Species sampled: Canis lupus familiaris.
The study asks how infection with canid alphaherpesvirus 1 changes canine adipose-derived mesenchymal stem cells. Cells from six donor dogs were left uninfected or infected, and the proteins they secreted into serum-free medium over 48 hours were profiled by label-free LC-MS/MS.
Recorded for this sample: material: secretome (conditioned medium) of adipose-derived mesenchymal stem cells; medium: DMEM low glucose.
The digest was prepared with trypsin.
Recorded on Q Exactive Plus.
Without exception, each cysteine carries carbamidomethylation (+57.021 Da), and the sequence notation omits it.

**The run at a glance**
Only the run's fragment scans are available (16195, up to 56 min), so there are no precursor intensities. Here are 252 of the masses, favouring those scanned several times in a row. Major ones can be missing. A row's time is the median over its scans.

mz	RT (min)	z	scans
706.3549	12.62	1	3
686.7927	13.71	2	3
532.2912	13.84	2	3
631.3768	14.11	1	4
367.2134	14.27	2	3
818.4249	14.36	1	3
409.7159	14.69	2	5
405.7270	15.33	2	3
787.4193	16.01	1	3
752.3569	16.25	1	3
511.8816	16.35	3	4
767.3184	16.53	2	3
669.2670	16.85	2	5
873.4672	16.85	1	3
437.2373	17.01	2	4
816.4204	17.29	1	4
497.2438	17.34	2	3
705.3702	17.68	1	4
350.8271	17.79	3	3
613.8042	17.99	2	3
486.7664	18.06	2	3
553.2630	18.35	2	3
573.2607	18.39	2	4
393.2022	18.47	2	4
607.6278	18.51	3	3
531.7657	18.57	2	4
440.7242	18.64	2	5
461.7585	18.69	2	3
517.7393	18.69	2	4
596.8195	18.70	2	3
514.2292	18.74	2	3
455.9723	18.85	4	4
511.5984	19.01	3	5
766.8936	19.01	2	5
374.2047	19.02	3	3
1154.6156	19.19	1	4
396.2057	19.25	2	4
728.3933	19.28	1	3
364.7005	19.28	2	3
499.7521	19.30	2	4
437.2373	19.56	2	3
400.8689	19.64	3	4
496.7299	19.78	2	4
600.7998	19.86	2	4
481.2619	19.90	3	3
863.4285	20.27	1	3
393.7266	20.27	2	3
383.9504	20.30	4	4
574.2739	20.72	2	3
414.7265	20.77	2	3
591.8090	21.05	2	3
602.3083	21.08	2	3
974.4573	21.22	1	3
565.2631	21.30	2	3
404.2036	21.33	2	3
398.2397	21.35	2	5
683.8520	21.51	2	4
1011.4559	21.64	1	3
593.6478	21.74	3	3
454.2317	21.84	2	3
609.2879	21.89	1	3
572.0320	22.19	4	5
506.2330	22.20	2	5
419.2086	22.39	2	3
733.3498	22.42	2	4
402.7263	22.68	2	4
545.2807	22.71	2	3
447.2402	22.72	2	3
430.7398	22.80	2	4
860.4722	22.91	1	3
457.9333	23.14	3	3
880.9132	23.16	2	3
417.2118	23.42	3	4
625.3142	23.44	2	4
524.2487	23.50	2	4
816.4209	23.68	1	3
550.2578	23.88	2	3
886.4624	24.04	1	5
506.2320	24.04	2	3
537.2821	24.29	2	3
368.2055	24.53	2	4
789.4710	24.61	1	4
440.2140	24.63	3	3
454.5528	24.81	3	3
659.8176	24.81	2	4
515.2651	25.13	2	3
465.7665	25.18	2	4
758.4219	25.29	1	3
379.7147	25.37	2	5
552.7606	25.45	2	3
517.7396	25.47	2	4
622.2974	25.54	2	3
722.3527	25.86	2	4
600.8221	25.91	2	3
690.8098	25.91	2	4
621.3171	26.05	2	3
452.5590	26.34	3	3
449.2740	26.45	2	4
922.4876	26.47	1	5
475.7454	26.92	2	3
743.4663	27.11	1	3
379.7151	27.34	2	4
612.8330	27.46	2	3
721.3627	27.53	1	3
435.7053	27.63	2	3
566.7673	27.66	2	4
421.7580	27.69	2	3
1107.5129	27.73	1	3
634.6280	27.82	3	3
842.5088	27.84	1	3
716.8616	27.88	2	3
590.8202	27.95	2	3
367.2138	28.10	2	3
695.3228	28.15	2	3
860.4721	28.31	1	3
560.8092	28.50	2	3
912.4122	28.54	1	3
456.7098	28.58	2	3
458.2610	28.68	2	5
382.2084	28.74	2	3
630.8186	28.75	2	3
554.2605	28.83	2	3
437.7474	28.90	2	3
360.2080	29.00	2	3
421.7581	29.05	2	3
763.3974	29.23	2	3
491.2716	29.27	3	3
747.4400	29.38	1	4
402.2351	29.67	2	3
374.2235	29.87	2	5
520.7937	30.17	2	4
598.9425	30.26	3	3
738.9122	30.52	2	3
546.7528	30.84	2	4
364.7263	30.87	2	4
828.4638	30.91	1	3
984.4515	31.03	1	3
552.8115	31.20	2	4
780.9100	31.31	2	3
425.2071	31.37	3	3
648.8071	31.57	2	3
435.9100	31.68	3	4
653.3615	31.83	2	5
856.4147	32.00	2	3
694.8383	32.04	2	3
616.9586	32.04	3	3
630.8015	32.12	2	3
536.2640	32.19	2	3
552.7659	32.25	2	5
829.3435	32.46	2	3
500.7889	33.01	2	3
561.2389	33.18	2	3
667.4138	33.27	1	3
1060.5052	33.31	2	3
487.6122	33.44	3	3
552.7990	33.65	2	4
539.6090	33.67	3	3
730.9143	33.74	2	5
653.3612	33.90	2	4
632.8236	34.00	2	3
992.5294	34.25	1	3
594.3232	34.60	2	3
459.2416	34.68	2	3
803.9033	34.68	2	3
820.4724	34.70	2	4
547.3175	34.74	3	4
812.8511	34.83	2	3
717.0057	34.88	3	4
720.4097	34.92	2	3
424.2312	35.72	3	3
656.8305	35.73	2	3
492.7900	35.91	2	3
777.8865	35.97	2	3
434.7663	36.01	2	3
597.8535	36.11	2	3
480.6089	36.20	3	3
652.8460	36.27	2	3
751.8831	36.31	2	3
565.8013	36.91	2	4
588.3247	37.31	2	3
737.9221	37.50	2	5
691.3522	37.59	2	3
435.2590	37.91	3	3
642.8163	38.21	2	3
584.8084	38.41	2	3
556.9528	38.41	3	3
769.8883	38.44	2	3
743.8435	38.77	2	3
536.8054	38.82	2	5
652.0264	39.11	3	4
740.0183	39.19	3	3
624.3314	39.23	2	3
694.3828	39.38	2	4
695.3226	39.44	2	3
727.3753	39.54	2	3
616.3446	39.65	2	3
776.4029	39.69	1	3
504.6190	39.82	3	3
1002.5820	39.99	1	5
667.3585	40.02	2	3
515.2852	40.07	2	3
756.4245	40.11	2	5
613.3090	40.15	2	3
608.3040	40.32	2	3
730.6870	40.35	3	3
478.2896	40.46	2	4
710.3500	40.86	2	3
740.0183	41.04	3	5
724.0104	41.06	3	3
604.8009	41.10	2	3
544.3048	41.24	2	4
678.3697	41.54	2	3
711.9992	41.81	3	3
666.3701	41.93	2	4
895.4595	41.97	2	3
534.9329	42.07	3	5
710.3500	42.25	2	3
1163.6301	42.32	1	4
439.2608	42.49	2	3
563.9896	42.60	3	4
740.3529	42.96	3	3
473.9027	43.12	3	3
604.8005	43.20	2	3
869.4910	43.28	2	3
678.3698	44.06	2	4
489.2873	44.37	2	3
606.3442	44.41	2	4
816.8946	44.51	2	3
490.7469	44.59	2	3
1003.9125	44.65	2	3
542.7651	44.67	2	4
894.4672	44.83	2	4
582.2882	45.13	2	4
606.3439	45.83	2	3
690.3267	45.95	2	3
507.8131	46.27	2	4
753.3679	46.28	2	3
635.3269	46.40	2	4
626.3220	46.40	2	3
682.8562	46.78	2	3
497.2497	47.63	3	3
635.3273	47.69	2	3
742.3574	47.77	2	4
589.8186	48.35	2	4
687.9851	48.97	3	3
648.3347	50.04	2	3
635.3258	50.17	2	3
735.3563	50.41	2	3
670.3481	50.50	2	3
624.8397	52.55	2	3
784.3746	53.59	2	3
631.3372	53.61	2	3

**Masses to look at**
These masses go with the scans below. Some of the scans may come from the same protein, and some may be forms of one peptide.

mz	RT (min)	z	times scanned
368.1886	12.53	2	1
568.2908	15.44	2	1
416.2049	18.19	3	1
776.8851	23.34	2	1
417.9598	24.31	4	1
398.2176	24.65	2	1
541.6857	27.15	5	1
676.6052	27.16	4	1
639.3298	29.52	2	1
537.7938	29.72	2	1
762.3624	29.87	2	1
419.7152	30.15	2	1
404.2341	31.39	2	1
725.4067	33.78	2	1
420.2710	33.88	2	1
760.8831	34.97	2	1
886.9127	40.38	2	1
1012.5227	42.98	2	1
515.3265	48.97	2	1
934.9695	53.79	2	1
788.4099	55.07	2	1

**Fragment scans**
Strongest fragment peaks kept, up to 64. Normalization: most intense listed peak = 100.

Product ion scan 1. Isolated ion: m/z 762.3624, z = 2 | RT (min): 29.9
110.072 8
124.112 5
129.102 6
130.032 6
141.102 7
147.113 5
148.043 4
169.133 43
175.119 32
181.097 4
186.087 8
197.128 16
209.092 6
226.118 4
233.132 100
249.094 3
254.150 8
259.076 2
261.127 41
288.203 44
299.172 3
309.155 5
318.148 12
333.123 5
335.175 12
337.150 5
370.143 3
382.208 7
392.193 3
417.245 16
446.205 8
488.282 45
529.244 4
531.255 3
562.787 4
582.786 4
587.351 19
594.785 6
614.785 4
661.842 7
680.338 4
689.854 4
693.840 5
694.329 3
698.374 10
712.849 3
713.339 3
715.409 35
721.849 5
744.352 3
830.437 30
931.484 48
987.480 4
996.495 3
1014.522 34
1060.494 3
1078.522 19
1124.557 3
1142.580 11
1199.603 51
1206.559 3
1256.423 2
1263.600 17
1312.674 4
Assignments:
y1: 175.119
int. GQ: 186.087
b2-CH4SO: 197.128
a2: 233.132
b3-CH4SO: 254.150
b2: 261.127
y2: 288.203
int. LGQ: 299.172
b3: 318.148
int. GQM(ox): 333.123
b4-CH4SO: 382.208
y3: 417.245
b4: 446.205
y4: 488.282
b5-CH4SO: 529.244
y9-NH3 2+: 531.255
y5: 587.351
y10-H2O 2+: 594.785
y12-NH3 2+: 680.338
y6: 715.409
y7: 830.437
y8: 931.484
y9-CH4SO: 1014.522
y9: 1078.522
y10-CH4SO: 1142.580
y11-CH4SO: 1199.603
y11: 1263.600
Leading candidate: M(ox)LGQM(ox)TDQVAELR
Estimated confidence: almost certain

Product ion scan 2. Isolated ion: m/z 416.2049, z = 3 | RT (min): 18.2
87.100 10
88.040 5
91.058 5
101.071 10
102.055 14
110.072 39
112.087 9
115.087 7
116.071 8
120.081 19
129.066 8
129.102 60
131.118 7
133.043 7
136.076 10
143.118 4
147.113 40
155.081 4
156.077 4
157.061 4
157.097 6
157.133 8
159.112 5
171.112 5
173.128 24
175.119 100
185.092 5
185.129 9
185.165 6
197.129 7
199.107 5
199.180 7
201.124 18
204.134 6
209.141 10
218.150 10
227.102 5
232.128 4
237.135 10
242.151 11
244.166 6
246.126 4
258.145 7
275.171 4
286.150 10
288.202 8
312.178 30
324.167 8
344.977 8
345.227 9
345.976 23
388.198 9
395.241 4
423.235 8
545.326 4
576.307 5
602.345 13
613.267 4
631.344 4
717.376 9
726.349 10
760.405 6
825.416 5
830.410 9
Assignments: -
Leading candidate: unknown

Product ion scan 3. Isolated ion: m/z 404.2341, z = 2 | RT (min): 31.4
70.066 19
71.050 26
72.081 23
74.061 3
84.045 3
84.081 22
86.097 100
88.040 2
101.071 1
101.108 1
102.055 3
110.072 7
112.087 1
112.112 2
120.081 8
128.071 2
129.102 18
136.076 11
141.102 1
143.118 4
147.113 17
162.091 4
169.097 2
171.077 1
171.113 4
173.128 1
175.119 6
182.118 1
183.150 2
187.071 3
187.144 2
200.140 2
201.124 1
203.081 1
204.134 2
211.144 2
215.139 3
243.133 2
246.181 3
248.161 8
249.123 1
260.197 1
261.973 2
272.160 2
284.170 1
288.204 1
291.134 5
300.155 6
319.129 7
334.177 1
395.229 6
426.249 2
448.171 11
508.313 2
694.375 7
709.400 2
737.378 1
Assignments:
Imm-T: 74.061
Imm-E-H2O: 84.045
Imm-K-NH3: 84.081
Imm-L/I: 86.097
Imm-K: 101.108
Imm-E: 102.055
Imm-F: 120.081
y1-H2O: 129.102
a2: 143.118
y1: 147.113
b2: 171.113
int. GE: 187.071
int. EI-CO: 215.139
int. EI: 243.133
y2: 248.161
int. FT: 249.123
a3: 272.160
b3: 300.155
y3: 395.229
y4: 508.313
y6: 694.375
Leading candidate: IGEIFTK
Estimated confidence: highly likely

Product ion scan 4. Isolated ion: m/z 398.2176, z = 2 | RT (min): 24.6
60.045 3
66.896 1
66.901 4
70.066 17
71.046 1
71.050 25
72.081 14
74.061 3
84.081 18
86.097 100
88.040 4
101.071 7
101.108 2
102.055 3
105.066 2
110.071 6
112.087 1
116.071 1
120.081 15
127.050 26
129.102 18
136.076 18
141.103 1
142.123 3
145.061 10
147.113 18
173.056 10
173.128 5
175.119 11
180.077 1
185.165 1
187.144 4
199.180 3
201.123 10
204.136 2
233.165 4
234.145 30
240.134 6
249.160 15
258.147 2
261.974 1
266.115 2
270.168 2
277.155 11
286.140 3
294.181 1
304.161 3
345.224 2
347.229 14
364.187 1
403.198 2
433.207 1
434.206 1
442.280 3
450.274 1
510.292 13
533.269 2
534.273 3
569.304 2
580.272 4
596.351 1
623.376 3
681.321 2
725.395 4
Assignments:
Imm-S: 60.045
Imm-K-NH3: 84.081
Imm-L/I: 86.097
Imm-D: 88.040
Imm-K: 101.108
y1-H2O: 129.102
Imm-Y: 136.076
a2: 145.061
y1: 147.113
b2: 173.056
int. LS-CO: 173.128
int. LS: 201.123
y2: 234.145
int. LY-CO: 249.160
a3: 258.147
int. LY: 277.155
b3: 286.140
y3: 347.229
int. YLS: 364.187
y4: 510.292
y5: 623.376
Leading candidate: GDLYLSK
Estimated confidence: almost certain

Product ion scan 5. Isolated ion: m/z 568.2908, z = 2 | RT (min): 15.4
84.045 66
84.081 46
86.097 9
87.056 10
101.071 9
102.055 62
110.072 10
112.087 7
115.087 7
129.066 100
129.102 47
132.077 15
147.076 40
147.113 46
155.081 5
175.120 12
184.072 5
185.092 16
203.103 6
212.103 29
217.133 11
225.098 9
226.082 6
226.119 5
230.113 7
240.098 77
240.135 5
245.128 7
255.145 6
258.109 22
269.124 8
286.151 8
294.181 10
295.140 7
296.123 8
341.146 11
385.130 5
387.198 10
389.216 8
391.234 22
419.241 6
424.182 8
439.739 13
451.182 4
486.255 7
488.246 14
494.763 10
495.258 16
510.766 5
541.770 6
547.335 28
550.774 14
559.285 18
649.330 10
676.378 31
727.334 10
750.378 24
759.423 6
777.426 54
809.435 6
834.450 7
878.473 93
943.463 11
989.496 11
Assignments:
Imm-E-H2O: 84.045
Imm-K-NH3: 84.081
Imm-Q: 101.071
a1: 102.055
Imm-R-NH3: 112.087
y1-H2O: 129.102
y1: 147.113
int. TT-H2O: 185.092
int. TT: 203.103
int. PF-CO: 217.133
a2: 230.113
b2-H2O: 240.098
int. PF: 245.128
b2: 258.109
int. ER: 286.151
y2: 294.181
b3-H2O: 341.146
int. TER: 387.198
y6 2+: 389.216
y3: 391.234
y7 2+: 439.739
int. TTER: 488.246
y8-H2O 2+: 494.763
y8-NH3 2+: 495.258
y4: 547.335
parent-H2O 2+: 559.285
y5: 676.378
b6-H2O: 727.334
y6: 777.426
y7: 878.473
y8-NH3: 989.496
Leading candidate: EQTTERPFK
Estimated confidence: almost certain

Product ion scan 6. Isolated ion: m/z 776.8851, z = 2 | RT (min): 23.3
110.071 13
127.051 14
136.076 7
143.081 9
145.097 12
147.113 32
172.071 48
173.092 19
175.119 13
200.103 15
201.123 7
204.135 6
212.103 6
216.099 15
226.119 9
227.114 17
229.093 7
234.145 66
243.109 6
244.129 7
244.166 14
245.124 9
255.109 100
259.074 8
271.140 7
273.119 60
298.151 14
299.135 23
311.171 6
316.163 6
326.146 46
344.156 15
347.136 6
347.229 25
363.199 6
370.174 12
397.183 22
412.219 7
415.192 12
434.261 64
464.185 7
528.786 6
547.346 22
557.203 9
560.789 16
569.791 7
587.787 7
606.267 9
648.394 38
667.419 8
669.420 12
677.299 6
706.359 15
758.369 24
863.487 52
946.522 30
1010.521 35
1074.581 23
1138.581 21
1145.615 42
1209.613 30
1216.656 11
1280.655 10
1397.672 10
Assignments:
int. AA: 143.081
int. TA-CO: 145.097
y1: 147.113
b2: 172.071
int. TA: 173.092
int. AQ: 200.103
int. LS: 201.123
int. NT: 216.099
int. TAA-H2O: 226.119
y2: 234.145
int. TAA: 244.129
a3: 245.124
b3-H2O: 255.109
int. AAQ: 271.140
b3: 273.119
a4: 316.163
b4-H2O: 326.146
b4: 344.156
int. AQM(ox): 347.136
y3: 347.229
b5-H2O: 397.183
b5: 415.192
y4: 434.261
y5: 547.346
y10-H2O 2+: 560.789
y10 2+: 569.791
y6: 648.394
y8: 863.487
y9-CH4SO: 946.522
y9: 1010.521
y10-CH4SO: 1074.581
y10: 1138.581
y11-CH4SO: 1145.615
y11: 1209.613
y12-CH4SO: 1216.656
y12: 1280.655
Leading candidate: GNTAAQM(ox)SQTLSLSK
Estimated confidence: almost certain

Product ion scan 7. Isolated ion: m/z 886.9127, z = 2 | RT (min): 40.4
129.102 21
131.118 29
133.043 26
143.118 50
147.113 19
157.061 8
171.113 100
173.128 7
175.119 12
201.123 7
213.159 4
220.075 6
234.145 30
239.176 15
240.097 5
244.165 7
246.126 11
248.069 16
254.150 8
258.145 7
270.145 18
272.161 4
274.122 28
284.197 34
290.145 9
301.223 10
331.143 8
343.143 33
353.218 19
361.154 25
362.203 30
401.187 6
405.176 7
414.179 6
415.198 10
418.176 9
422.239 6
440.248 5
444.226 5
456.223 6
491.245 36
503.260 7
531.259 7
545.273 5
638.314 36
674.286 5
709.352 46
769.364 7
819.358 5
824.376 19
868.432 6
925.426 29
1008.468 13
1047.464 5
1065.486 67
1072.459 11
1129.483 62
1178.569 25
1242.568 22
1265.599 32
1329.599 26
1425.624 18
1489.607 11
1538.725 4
Assignments:
y1-H2O: 129.102
Imm-C(cam): 133.043
a2: 143.118
y1: 147.113
b2: 171.113
int. SL-CO: 173.128
int. SL: 201.123
int. VL: 213.159
int. CS-CO: 220.075
y2: 234.145
int. LC-CO: 246.126
int. CS: 248.069
int. SLG: 258.145
int. LC: 274.122
b3: 284.197
int. LCS-H2O: 343.143
int. LCS: 361.154
y3: 362.203
int. FEQ: 405.176
int. CSLG: 418.176
b4: 444.226
y4: 491.245
b5: 531.259
y5: 638.314
y6: 709.352
y7: 824.376
y8: 925.426
y9-CH4SO: 1008.468
y10-CH4SO: 1065.486
y9: 1072.459
y10: 1129.483
y11-CH4SO: 1178.569
y11: 1242.568
y12-CH4SO: 1265.599
y12: 1329.599
y13-CH4SO: 1425.624
Leading candidate: AVLCSLGM(ox)TDAFEQSK
Estimated confidence: almost certain

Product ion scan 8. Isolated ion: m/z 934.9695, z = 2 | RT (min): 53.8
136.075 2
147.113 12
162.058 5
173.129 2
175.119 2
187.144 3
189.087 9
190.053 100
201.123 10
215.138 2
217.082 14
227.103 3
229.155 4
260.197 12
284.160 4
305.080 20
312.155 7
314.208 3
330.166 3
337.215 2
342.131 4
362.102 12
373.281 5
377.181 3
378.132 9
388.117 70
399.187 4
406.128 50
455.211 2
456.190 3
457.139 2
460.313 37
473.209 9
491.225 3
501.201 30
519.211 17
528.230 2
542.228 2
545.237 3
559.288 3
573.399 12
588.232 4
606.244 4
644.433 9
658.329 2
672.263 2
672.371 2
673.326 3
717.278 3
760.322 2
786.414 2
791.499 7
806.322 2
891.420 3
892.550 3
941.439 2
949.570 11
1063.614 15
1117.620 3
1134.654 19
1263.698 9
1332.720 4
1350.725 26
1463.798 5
Assignments:
y1: 147.113
a1: 162.058
int. LS-CO: 173.129
int. TL-CO: 187.144
int. DT-CO: 189.087
b1: 190.053
int. LS: 201.123
int. TL: 215.138
int. DT: 217.082
y2: 260.197
b2: 305.080
int. DTL-H2O: 312.155
int. ISL: 314.208
int. DTL: 330.166
b3-CH4SO: 342.131
y3: 373.281
int. GTFA: 377.181
a3: 378.132
b3-H2O: 388.117
b3: 406.128
b4-CH4SO: 455.211
y4: 460.313
b4-H2O: 501.201
b4: 519.211
y5: 573.399
b5-H2O: 588.232
b5: 606.244
y6: 644.433
b6-H2O: 717.278
y7: 791.499
b7: 806.322
y8: 892.550
y9: 949.570
y10: 1063.614
y11-NH3: 1117.620
y11: 1134.654
y12: 1263.698
y13-H2O: 1332.720
y13: 1350.725
y14: 1463.798
Leading candidate: (ac)-M(ox)DTLSEANGTFAISLLK
Estimated confidence: almost certain

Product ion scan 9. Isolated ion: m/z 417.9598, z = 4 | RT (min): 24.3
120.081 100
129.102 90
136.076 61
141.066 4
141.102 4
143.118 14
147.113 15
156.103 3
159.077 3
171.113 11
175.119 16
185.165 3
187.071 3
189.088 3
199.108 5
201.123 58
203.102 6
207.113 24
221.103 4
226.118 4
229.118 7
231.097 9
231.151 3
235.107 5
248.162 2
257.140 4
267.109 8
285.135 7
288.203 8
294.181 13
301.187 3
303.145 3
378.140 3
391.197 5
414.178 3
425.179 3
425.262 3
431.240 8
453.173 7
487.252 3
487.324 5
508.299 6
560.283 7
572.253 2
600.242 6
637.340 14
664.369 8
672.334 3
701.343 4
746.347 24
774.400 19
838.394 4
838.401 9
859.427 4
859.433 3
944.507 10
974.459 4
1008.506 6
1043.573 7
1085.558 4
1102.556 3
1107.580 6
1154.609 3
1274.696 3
Assignments:
Imm-Y: 136.076
y1: 175.119
a2: 207.113
b2: 235.107
y2: 288.203
y3: 425.262
y4-CH4SO: 508.299
y5-CH4SO: 637.340
y5: 701.343
y6-CH4SO: 774.400
y6: 838.401
y8-CH4SO: 944.507
y8: 1008.506
y9-CH4SO: 1043.573
y9: 1107.580
Leading candidate: YAPTEVGLHEM(ox)HIR
Estimated confidence: almost certain
Probable co-eluting peptide: FKDLGEEHFK (3+, m/z 417.21): y1 147.113, y2 294.181, b3 391.197, y3 431.240, y4 560.283, y6 746.347, y7 859.433, y8 974.459, y9 1102.556

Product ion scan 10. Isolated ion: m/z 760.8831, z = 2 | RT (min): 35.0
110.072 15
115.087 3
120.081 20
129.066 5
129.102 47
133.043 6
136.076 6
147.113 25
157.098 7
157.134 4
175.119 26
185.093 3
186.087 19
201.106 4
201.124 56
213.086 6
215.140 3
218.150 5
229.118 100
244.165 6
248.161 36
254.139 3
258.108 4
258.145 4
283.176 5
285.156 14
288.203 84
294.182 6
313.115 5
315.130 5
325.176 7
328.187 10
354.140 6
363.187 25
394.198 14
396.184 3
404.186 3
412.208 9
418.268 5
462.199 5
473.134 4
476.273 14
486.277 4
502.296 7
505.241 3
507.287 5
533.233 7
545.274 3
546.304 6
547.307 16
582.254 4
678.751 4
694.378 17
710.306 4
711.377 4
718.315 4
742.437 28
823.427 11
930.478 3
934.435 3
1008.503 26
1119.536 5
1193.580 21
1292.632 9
Assignments:
Imm-F: 120.081
y1-H2O: 129.102
y1: 147.113
int. VG: 157.098
int. GQ: 186.087
a2: 201.124
b2: 229.118
y2: 248.161
int. QE: 258.108
int. VGQ: 285.156
int. GQE: 315.130
b3: 328.187
y3: 363.187
y7 2+: 412.208
int. GQEF: 462.199
y4: 476.273
y5: 547.307
y6: 694.378
y7: 823.427
y9: 1008.503
y10-NH3: 1119.536
y11: 1193.580
y12: 1292.632
Leading candidate: VEVGQGQEFAIDTK
Estimated confidence: almost certain

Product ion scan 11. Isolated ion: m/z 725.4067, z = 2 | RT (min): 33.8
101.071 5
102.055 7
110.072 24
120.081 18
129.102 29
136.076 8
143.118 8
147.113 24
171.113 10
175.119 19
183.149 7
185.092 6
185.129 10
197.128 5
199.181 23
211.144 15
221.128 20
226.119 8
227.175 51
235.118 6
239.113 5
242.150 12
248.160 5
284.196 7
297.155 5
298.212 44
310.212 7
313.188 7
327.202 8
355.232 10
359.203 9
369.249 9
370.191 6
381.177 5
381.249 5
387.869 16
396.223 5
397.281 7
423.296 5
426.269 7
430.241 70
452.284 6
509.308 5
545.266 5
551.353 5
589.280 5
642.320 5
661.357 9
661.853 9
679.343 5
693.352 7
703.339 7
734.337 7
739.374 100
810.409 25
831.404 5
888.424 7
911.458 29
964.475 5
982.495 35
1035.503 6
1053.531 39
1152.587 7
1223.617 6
Assignments:
int. AV-CO: 143.118
int. AV: 171.113
y1: 175.119
int. PS: 185.092
int. LA: 185.129
a2: 199.181
b2: 227.175
int. AVA: 242.150
int. LAV: 284.196
b3: 298.212
int. AVAA: 313.188
int. LAVA: 355.232
y3: 359.203
y7 2+: 370.191
int. APPD: 381.177
b4: 397.281
y4: 430.241
y5: 545.266
y6: 642.320
y7: 739.374
y8: 810.409
y9: 911.458
y10-H2O: 964.475
y10: 982.495
y11: 1053.531
Leading candidate: LLAVAATAPPDAPSR
Estimated confidence: almost certain

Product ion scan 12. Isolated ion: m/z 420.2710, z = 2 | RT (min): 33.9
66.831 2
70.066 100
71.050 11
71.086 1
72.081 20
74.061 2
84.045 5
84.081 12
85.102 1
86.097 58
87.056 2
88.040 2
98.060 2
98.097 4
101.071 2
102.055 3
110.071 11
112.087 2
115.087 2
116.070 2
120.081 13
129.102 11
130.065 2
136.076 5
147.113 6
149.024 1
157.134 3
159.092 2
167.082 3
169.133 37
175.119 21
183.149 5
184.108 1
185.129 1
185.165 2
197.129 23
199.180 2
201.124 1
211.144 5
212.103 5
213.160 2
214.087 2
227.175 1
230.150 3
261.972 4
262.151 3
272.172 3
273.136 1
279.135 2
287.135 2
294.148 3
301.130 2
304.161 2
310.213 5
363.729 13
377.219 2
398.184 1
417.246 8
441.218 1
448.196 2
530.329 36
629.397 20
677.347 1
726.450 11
Assignments:
Imm-P: 70.066
Imm-V: 72.081
Imm-E-H2O: 84.045
Imm-L/I: 86.097
Imm-E: 102.055
Imm-R-NH3: 112.087
int. PV-CO: 169.133
y1: 175.119
a2: 183.149
int. VI-CO: 185.165
int. PV: 197.129
int. II-CO: 199.180
b2: 211.144
int. VI: 213.160
int. II: 227.175
y2-NH3: 287.135
y2: 304.161
b3: 310.213
y6 2+: 363.729
y3: 417.246
y4: 530.329
y5: 629.397
y6: 726.450
Leading candidate: IPVIIER
Estimated confidence: almost certain

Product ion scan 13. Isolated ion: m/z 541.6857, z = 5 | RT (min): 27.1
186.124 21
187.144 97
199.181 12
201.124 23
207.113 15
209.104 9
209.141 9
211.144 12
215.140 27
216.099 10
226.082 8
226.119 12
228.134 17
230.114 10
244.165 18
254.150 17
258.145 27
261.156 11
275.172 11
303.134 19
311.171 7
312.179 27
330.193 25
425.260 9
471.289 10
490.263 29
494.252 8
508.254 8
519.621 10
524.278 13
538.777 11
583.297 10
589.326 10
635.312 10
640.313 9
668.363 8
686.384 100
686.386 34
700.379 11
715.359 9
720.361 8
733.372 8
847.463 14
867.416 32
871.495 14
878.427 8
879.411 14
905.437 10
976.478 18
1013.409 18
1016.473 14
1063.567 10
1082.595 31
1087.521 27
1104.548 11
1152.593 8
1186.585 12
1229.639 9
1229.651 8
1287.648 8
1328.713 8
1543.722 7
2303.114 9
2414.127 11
Assignments:
a3: 244.165
b3-H2O: 254.150
y2-NH3: 258.145
y2: 275.172
y4: 490.263
y5: 589.326
y6-H2O: 668.363
y6: 686.384
y13 2+: 700.379
y8: 871.495
y21 2+: 1152.593
y11: 1229.651
y12: 1328.713
Leading candidate: ATVQGAQHVFQHAVTQEGKPVTNQK picked at isotope +1
Estimated confidence: highly likely

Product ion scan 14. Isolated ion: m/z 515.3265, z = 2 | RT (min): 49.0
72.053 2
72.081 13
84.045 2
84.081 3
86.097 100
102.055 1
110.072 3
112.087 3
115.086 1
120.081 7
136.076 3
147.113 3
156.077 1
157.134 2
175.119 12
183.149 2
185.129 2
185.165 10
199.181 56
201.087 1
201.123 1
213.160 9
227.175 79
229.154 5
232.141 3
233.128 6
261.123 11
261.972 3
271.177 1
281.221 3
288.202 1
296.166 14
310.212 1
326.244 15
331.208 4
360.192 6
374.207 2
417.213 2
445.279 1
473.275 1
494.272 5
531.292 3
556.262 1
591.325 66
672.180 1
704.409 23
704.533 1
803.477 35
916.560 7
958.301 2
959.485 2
Assignments:
Imm-V: 72.081
Imm-L/I: 86.097
Imm-R-NH3: 112.087
Imm-Y: 136.076
y1: 175.119
int. LV-CO: 185.165
a2: 199.181
int. LV: 213.160
b2: 227.175
y2: 232.141
int. PY-CO: 233.128
int. PY: 261.123
y5 2+: 296.166
int. VLP: 310.212
b3: 326.244
y3: 331.208
int. PYV: 360.192
int. LPY: 374.207
int. PYVG: 417.213
int. VLPY: 473.275
y4: 494.272
y5: 591.325
y6: 704.409
y7: 803.477
y8: 916.560
Leading candidate: ILVLPYVGR
Estimated confidence: almost certain

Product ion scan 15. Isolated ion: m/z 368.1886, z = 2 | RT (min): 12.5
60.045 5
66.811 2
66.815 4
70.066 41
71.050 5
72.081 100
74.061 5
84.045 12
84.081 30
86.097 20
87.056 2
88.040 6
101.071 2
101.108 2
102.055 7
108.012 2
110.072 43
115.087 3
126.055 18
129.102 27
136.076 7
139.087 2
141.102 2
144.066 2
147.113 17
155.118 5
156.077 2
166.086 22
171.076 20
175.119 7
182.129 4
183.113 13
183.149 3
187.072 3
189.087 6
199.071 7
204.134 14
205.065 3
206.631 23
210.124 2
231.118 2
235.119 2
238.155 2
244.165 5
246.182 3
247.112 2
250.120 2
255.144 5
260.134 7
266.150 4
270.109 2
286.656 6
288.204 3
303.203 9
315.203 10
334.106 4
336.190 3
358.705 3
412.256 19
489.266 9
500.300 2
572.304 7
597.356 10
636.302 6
Assignments:
Imm-V: 72.081
Imm-E-H2O: 84.045
Imm-K-NH3: 84.081
Imm-K: 101.108
Imm-E: 102.055
y1-H2O: 129.102
y1: 147.113
b2-CH4SO: 183.113
y2: 204.134
b2: 247.112
y3: 303.203
int. M(ox)GE: 334.106
parent-CH4SO 2+: 336.190
y5: 489.266
y6-CH4SO: 572.304
y6: 636.302
Leading candidate: VM(ox)GEVGK
Estimated confidence: almost certain

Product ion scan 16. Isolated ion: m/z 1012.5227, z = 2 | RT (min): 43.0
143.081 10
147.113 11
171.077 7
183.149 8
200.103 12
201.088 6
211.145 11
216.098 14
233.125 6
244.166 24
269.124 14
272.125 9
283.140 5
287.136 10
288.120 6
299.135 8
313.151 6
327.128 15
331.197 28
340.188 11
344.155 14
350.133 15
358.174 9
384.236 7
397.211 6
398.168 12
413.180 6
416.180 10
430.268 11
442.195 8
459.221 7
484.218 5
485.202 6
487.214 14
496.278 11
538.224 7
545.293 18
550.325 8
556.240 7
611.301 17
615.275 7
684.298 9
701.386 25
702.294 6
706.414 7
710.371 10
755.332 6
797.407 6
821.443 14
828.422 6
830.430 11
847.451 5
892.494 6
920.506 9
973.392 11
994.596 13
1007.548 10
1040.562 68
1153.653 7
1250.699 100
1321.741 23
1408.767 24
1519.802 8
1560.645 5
Assignments:
b2: 143.081
y1: 147.113
int. PL-CO: 183.149
int. AQ: 200.103
int. AE: 201.088
int. PL: 211.145
int. QS: 216.098
y2: 244.166
int. AQS-H2O: 269.124
b3: 272.125
int. AQS: 287.136
int. AES: 288.120
y3: 331.197
int. PLE: 340.188
int. SGAQ: 344.155
int. AQSA: 358.174
int. PLEG: 397.211
b5-H2O: 398.168
b5: 416.180
y4: 430.268
a6: 459.221
b6: 487.214
int. PLEGV: 496.278
y5: 545.293
int. PLPLE: 550.325
int. PLEGVD: 611.301
b7: 615.275
b8-H2O: 684.298
y7: 701.386
b9-H2O: 755.332
y8: 830.430
y10: 1040.562
y11: 1153.653
y12: 1250.699
y13: 1321.741
y14: 1408.767
y15-NH3: 1519.802
Leading candidate: AAESGAQSAPLPLEGVDVSPK picked at isotope +1
Estimated confidence: almost certain

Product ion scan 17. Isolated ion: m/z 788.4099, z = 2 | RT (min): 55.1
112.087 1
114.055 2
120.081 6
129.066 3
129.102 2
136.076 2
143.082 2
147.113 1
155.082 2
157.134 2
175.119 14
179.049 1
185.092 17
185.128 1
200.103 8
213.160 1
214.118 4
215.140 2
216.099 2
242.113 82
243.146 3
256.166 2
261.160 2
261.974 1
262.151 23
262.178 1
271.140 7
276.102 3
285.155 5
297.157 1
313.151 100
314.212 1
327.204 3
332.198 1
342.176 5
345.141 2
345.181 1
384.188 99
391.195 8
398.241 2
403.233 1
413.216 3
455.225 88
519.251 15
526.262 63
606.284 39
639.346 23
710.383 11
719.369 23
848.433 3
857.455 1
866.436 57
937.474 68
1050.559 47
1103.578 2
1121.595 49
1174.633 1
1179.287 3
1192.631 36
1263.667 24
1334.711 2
Assignments:
Imm-R-NH3: 112.087
b1: 114.055
Imm-F: 120.081
int. AG: 129.066
int. AA: 143.082
int. AL-CO: 157.134
y1: 175.119
b2: 185.092
int. AL: 185.128
int. AGA: 200.103
a3: 214.118
int. SQ: 216.099
b3: 242.113
int. AAL: 256.166
int. FL: 261.160
y2: 262.151
int. AGAA: 271.140
a4: 285.155
b4: 313.151
int. AAAL: 327.204
int. LAF: 332.198
int. SQE: 345.141
b5: 384.188
y3: 391.195
int. ALAF: 403.233
b6: 455.225
y4: 519.251
b7: 526.262
y5: 606.284
b8: 639.346
b9: 710.383
y6: 719.369
y7-H2O: 848.433
b10: 857.455
y7: 866.436
y8: 937.474
y9: 1050.559
y10-H2O: 1103.578
y10: 1121.595
y11: 1192.631
y12: 1263.667
y13: 1334.711
Leading candidate: (ac)-AAGAAAALAFLSQESR
Estimated confidence: almost certain

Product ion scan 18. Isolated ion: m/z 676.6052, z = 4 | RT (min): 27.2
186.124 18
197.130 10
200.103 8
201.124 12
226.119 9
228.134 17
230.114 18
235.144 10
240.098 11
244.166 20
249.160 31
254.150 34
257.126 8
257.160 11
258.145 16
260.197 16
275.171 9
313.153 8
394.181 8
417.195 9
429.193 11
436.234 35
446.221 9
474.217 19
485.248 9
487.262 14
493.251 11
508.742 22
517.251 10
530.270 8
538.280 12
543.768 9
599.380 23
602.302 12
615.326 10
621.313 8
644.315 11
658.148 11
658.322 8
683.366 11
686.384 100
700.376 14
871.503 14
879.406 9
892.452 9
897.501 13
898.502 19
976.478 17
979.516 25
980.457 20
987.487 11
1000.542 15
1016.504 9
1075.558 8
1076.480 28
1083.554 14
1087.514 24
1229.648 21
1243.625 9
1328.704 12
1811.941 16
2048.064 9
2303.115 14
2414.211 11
Assignments:
a3: 244.166
b3-H2O: 254.150
int. QGA: 257.126
y2-H2O: 257.160
y2-NH3: 258.145
y2: 275.171
int. GAQH: 394.181
y11 2+: 615.326
b12-NH3 2+: 644.315
y18 3+: 683.366
y6: 686.384
y13 2+: 700.376
y8: 871.503
b9: 892.452
y9: 1000.542
y11: 1229.648
y12: 1328.704
y16: 1811.941
y18: 2048.064
y22-H2O: 2414.211
Leading candidate: ATVQGAQHVFQHAVTQEGKPVTNQK
Estimated confidence: highly likely

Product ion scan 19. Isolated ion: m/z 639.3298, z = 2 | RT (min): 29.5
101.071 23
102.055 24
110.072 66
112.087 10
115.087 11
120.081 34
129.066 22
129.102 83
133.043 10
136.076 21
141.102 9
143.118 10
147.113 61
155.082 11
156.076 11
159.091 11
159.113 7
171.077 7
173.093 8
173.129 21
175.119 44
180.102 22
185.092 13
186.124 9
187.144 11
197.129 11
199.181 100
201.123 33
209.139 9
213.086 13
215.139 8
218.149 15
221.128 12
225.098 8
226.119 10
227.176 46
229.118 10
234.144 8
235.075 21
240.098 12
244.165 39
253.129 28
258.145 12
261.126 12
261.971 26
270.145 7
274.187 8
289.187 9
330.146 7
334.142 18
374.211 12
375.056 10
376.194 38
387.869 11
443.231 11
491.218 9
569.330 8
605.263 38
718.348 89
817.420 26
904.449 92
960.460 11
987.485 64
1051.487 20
Assignments:
Imm-R-NH3: 112.087
y1: 175.119
a2: 199.181
b2: 227.176
int. M(ox)SV: 334.142
b3: 374.211
y3: 376.194
b4-H2O: 443.231
y4: 491.218
y5: 605.263
y6: 718.348
y7: 817.420
y8: 904.449
y9-CH4SO: 987.485
y9: 1051.487
Leading candidate: IIM(ox)SVLNDNSR
Estimated confidence: almost certain

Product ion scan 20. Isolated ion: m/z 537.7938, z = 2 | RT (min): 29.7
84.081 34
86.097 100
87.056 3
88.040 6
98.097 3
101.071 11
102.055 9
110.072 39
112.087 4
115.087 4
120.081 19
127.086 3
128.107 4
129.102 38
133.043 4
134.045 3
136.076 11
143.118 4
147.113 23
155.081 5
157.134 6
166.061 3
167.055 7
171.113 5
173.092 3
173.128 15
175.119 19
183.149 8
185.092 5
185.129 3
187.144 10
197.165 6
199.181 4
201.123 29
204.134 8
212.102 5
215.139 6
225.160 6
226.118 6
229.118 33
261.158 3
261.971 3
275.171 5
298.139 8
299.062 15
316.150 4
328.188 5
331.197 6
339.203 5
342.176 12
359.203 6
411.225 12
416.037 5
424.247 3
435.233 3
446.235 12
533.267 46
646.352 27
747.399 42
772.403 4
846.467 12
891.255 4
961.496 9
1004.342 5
Assignments:
Imm-L/I: 86.097
Imm-D: 88.040
Imm-R-NH3: 112.087
y1: 175.119
int. SP: 185.092
int. TI-CO: 187.144
a2: 201.123
int. TI: 215.139
b2: 229.118
int. DVT-H2O: 298.139
int. DVT: 316.150
b3: 328.188
y3-NH3: 342.176
y3: 359.203
b4-H2O: 411.225
y4: 446.235
y5: 533.267
y6: 646.352
y7: 747.399
y8: 846.467
y9: 961.496
Leading candidate: LDVTISSPSR
Estimated confidence: almost certain

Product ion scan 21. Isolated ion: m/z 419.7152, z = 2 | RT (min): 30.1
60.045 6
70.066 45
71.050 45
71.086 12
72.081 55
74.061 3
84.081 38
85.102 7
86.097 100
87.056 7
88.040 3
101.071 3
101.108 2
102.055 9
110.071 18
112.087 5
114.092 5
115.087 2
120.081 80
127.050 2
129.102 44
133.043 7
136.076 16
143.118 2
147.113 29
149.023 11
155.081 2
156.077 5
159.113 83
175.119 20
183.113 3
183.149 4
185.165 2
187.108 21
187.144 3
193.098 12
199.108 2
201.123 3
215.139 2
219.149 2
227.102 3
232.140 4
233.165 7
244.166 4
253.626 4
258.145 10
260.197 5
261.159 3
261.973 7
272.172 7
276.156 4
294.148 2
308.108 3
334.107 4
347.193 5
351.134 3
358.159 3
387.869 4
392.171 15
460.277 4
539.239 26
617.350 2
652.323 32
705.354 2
Assignments:
a1: 60.045
Imm-V: 72.081
Imm-L/I: 86.097
Imm-R-NH3: 112.087
Imm-F: 120.081
Imm-C(cam): 133.043
a2: 159.113
y1: 175.119
b2: 187.108
y2: 232.140
int. LF-CO: 233.165
int. LF: 261.159
int. FC: 308.108
y3: 392.171
y4: 539.239
y5: 652.323
Leading candidate: SVLFCGR
Estimated confidence: almost certain

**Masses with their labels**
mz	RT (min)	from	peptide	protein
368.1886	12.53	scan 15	VM(ox)GEVGK	ACLY
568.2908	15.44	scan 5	EQTTERPFK	SERPINB6
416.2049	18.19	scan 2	not assigned	-
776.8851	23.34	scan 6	GNTAAQM(ox)SQTLSLSK	SERPINB6
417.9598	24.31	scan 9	YAPTEVGLHEM(ox)HIR	FLNB
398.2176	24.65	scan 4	GDLYLSK	SERPINB6
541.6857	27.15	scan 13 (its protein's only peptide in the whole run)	ATVQGAQHVFQHAVTQEGKPVTNQK picked at isotope +1	BLMH (rests on one peptide)
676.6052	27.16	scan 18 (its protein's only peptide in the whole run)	ATVQGAQHVFQHAVTQEGKPVTNQK	BLMH (rests on one peptide)
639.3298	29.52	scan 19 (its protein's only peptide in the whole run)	IIM(ox)SVLNDNSR	Complement C2 (A0A8I3NQQ5) (rests on one peptide)
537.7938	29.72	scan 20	LDVTISSPSR	FLNB
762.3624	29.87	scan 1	M(ox)LGQM(ox)TDQVAELR	VCL
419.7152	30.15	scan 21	SVLFCGR	SERPINB6
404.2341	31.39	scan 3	IGEIFTK	SERPINB6
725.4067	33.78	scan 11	LLAVAATAPPDAPSR	VCL
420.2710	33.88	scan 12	IPVIIER	MAP1LC3B
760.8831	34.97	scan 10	VEVGQGQEFAIDTK	FLNB
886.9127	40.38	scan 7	AVLCSLGM(ox)TDAFEQSK	SERPINB6
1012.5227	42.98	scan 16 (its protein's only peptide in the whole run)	AAESGAQSAPLPLEGVDVSPK picked at isotope +1	FKBP4 (rests on one peptide)
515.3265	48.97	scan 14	ILVLPYVGR	SERPINB6
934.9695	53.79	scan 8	(ac)-M(ox)DTLSEANGTFAISLLK	SERPINB6
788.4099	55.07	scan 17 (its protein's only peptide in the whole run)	(ac)-AAGAAAALAFLSQESR	NPM3 (rests on one peptide)

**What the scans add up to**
- Scans 1 and 11: 2 peptides of Vinculin (VCL, A0A8C0REK5). These scans cover residues 327-339 and 608-622 of its 1134 residues.
- Scans 3, 4, 5, 6, 7, 8, 14 and 21: 8 peptides of Serpin B6 (SERPINB6, A0A8C0T7M8). These scans cover residues 21-37, 67-81, 200-208, 231-246, 304-319, 329-335 and 387-393 of its 397 residues.
- Scans 9, 10 and 20: 3 peptides of Filamin B (FLNB, A0A8C0PEU4). These scans cover residues 956-969, 977-986 and 1819-1832 of its 2633 residues.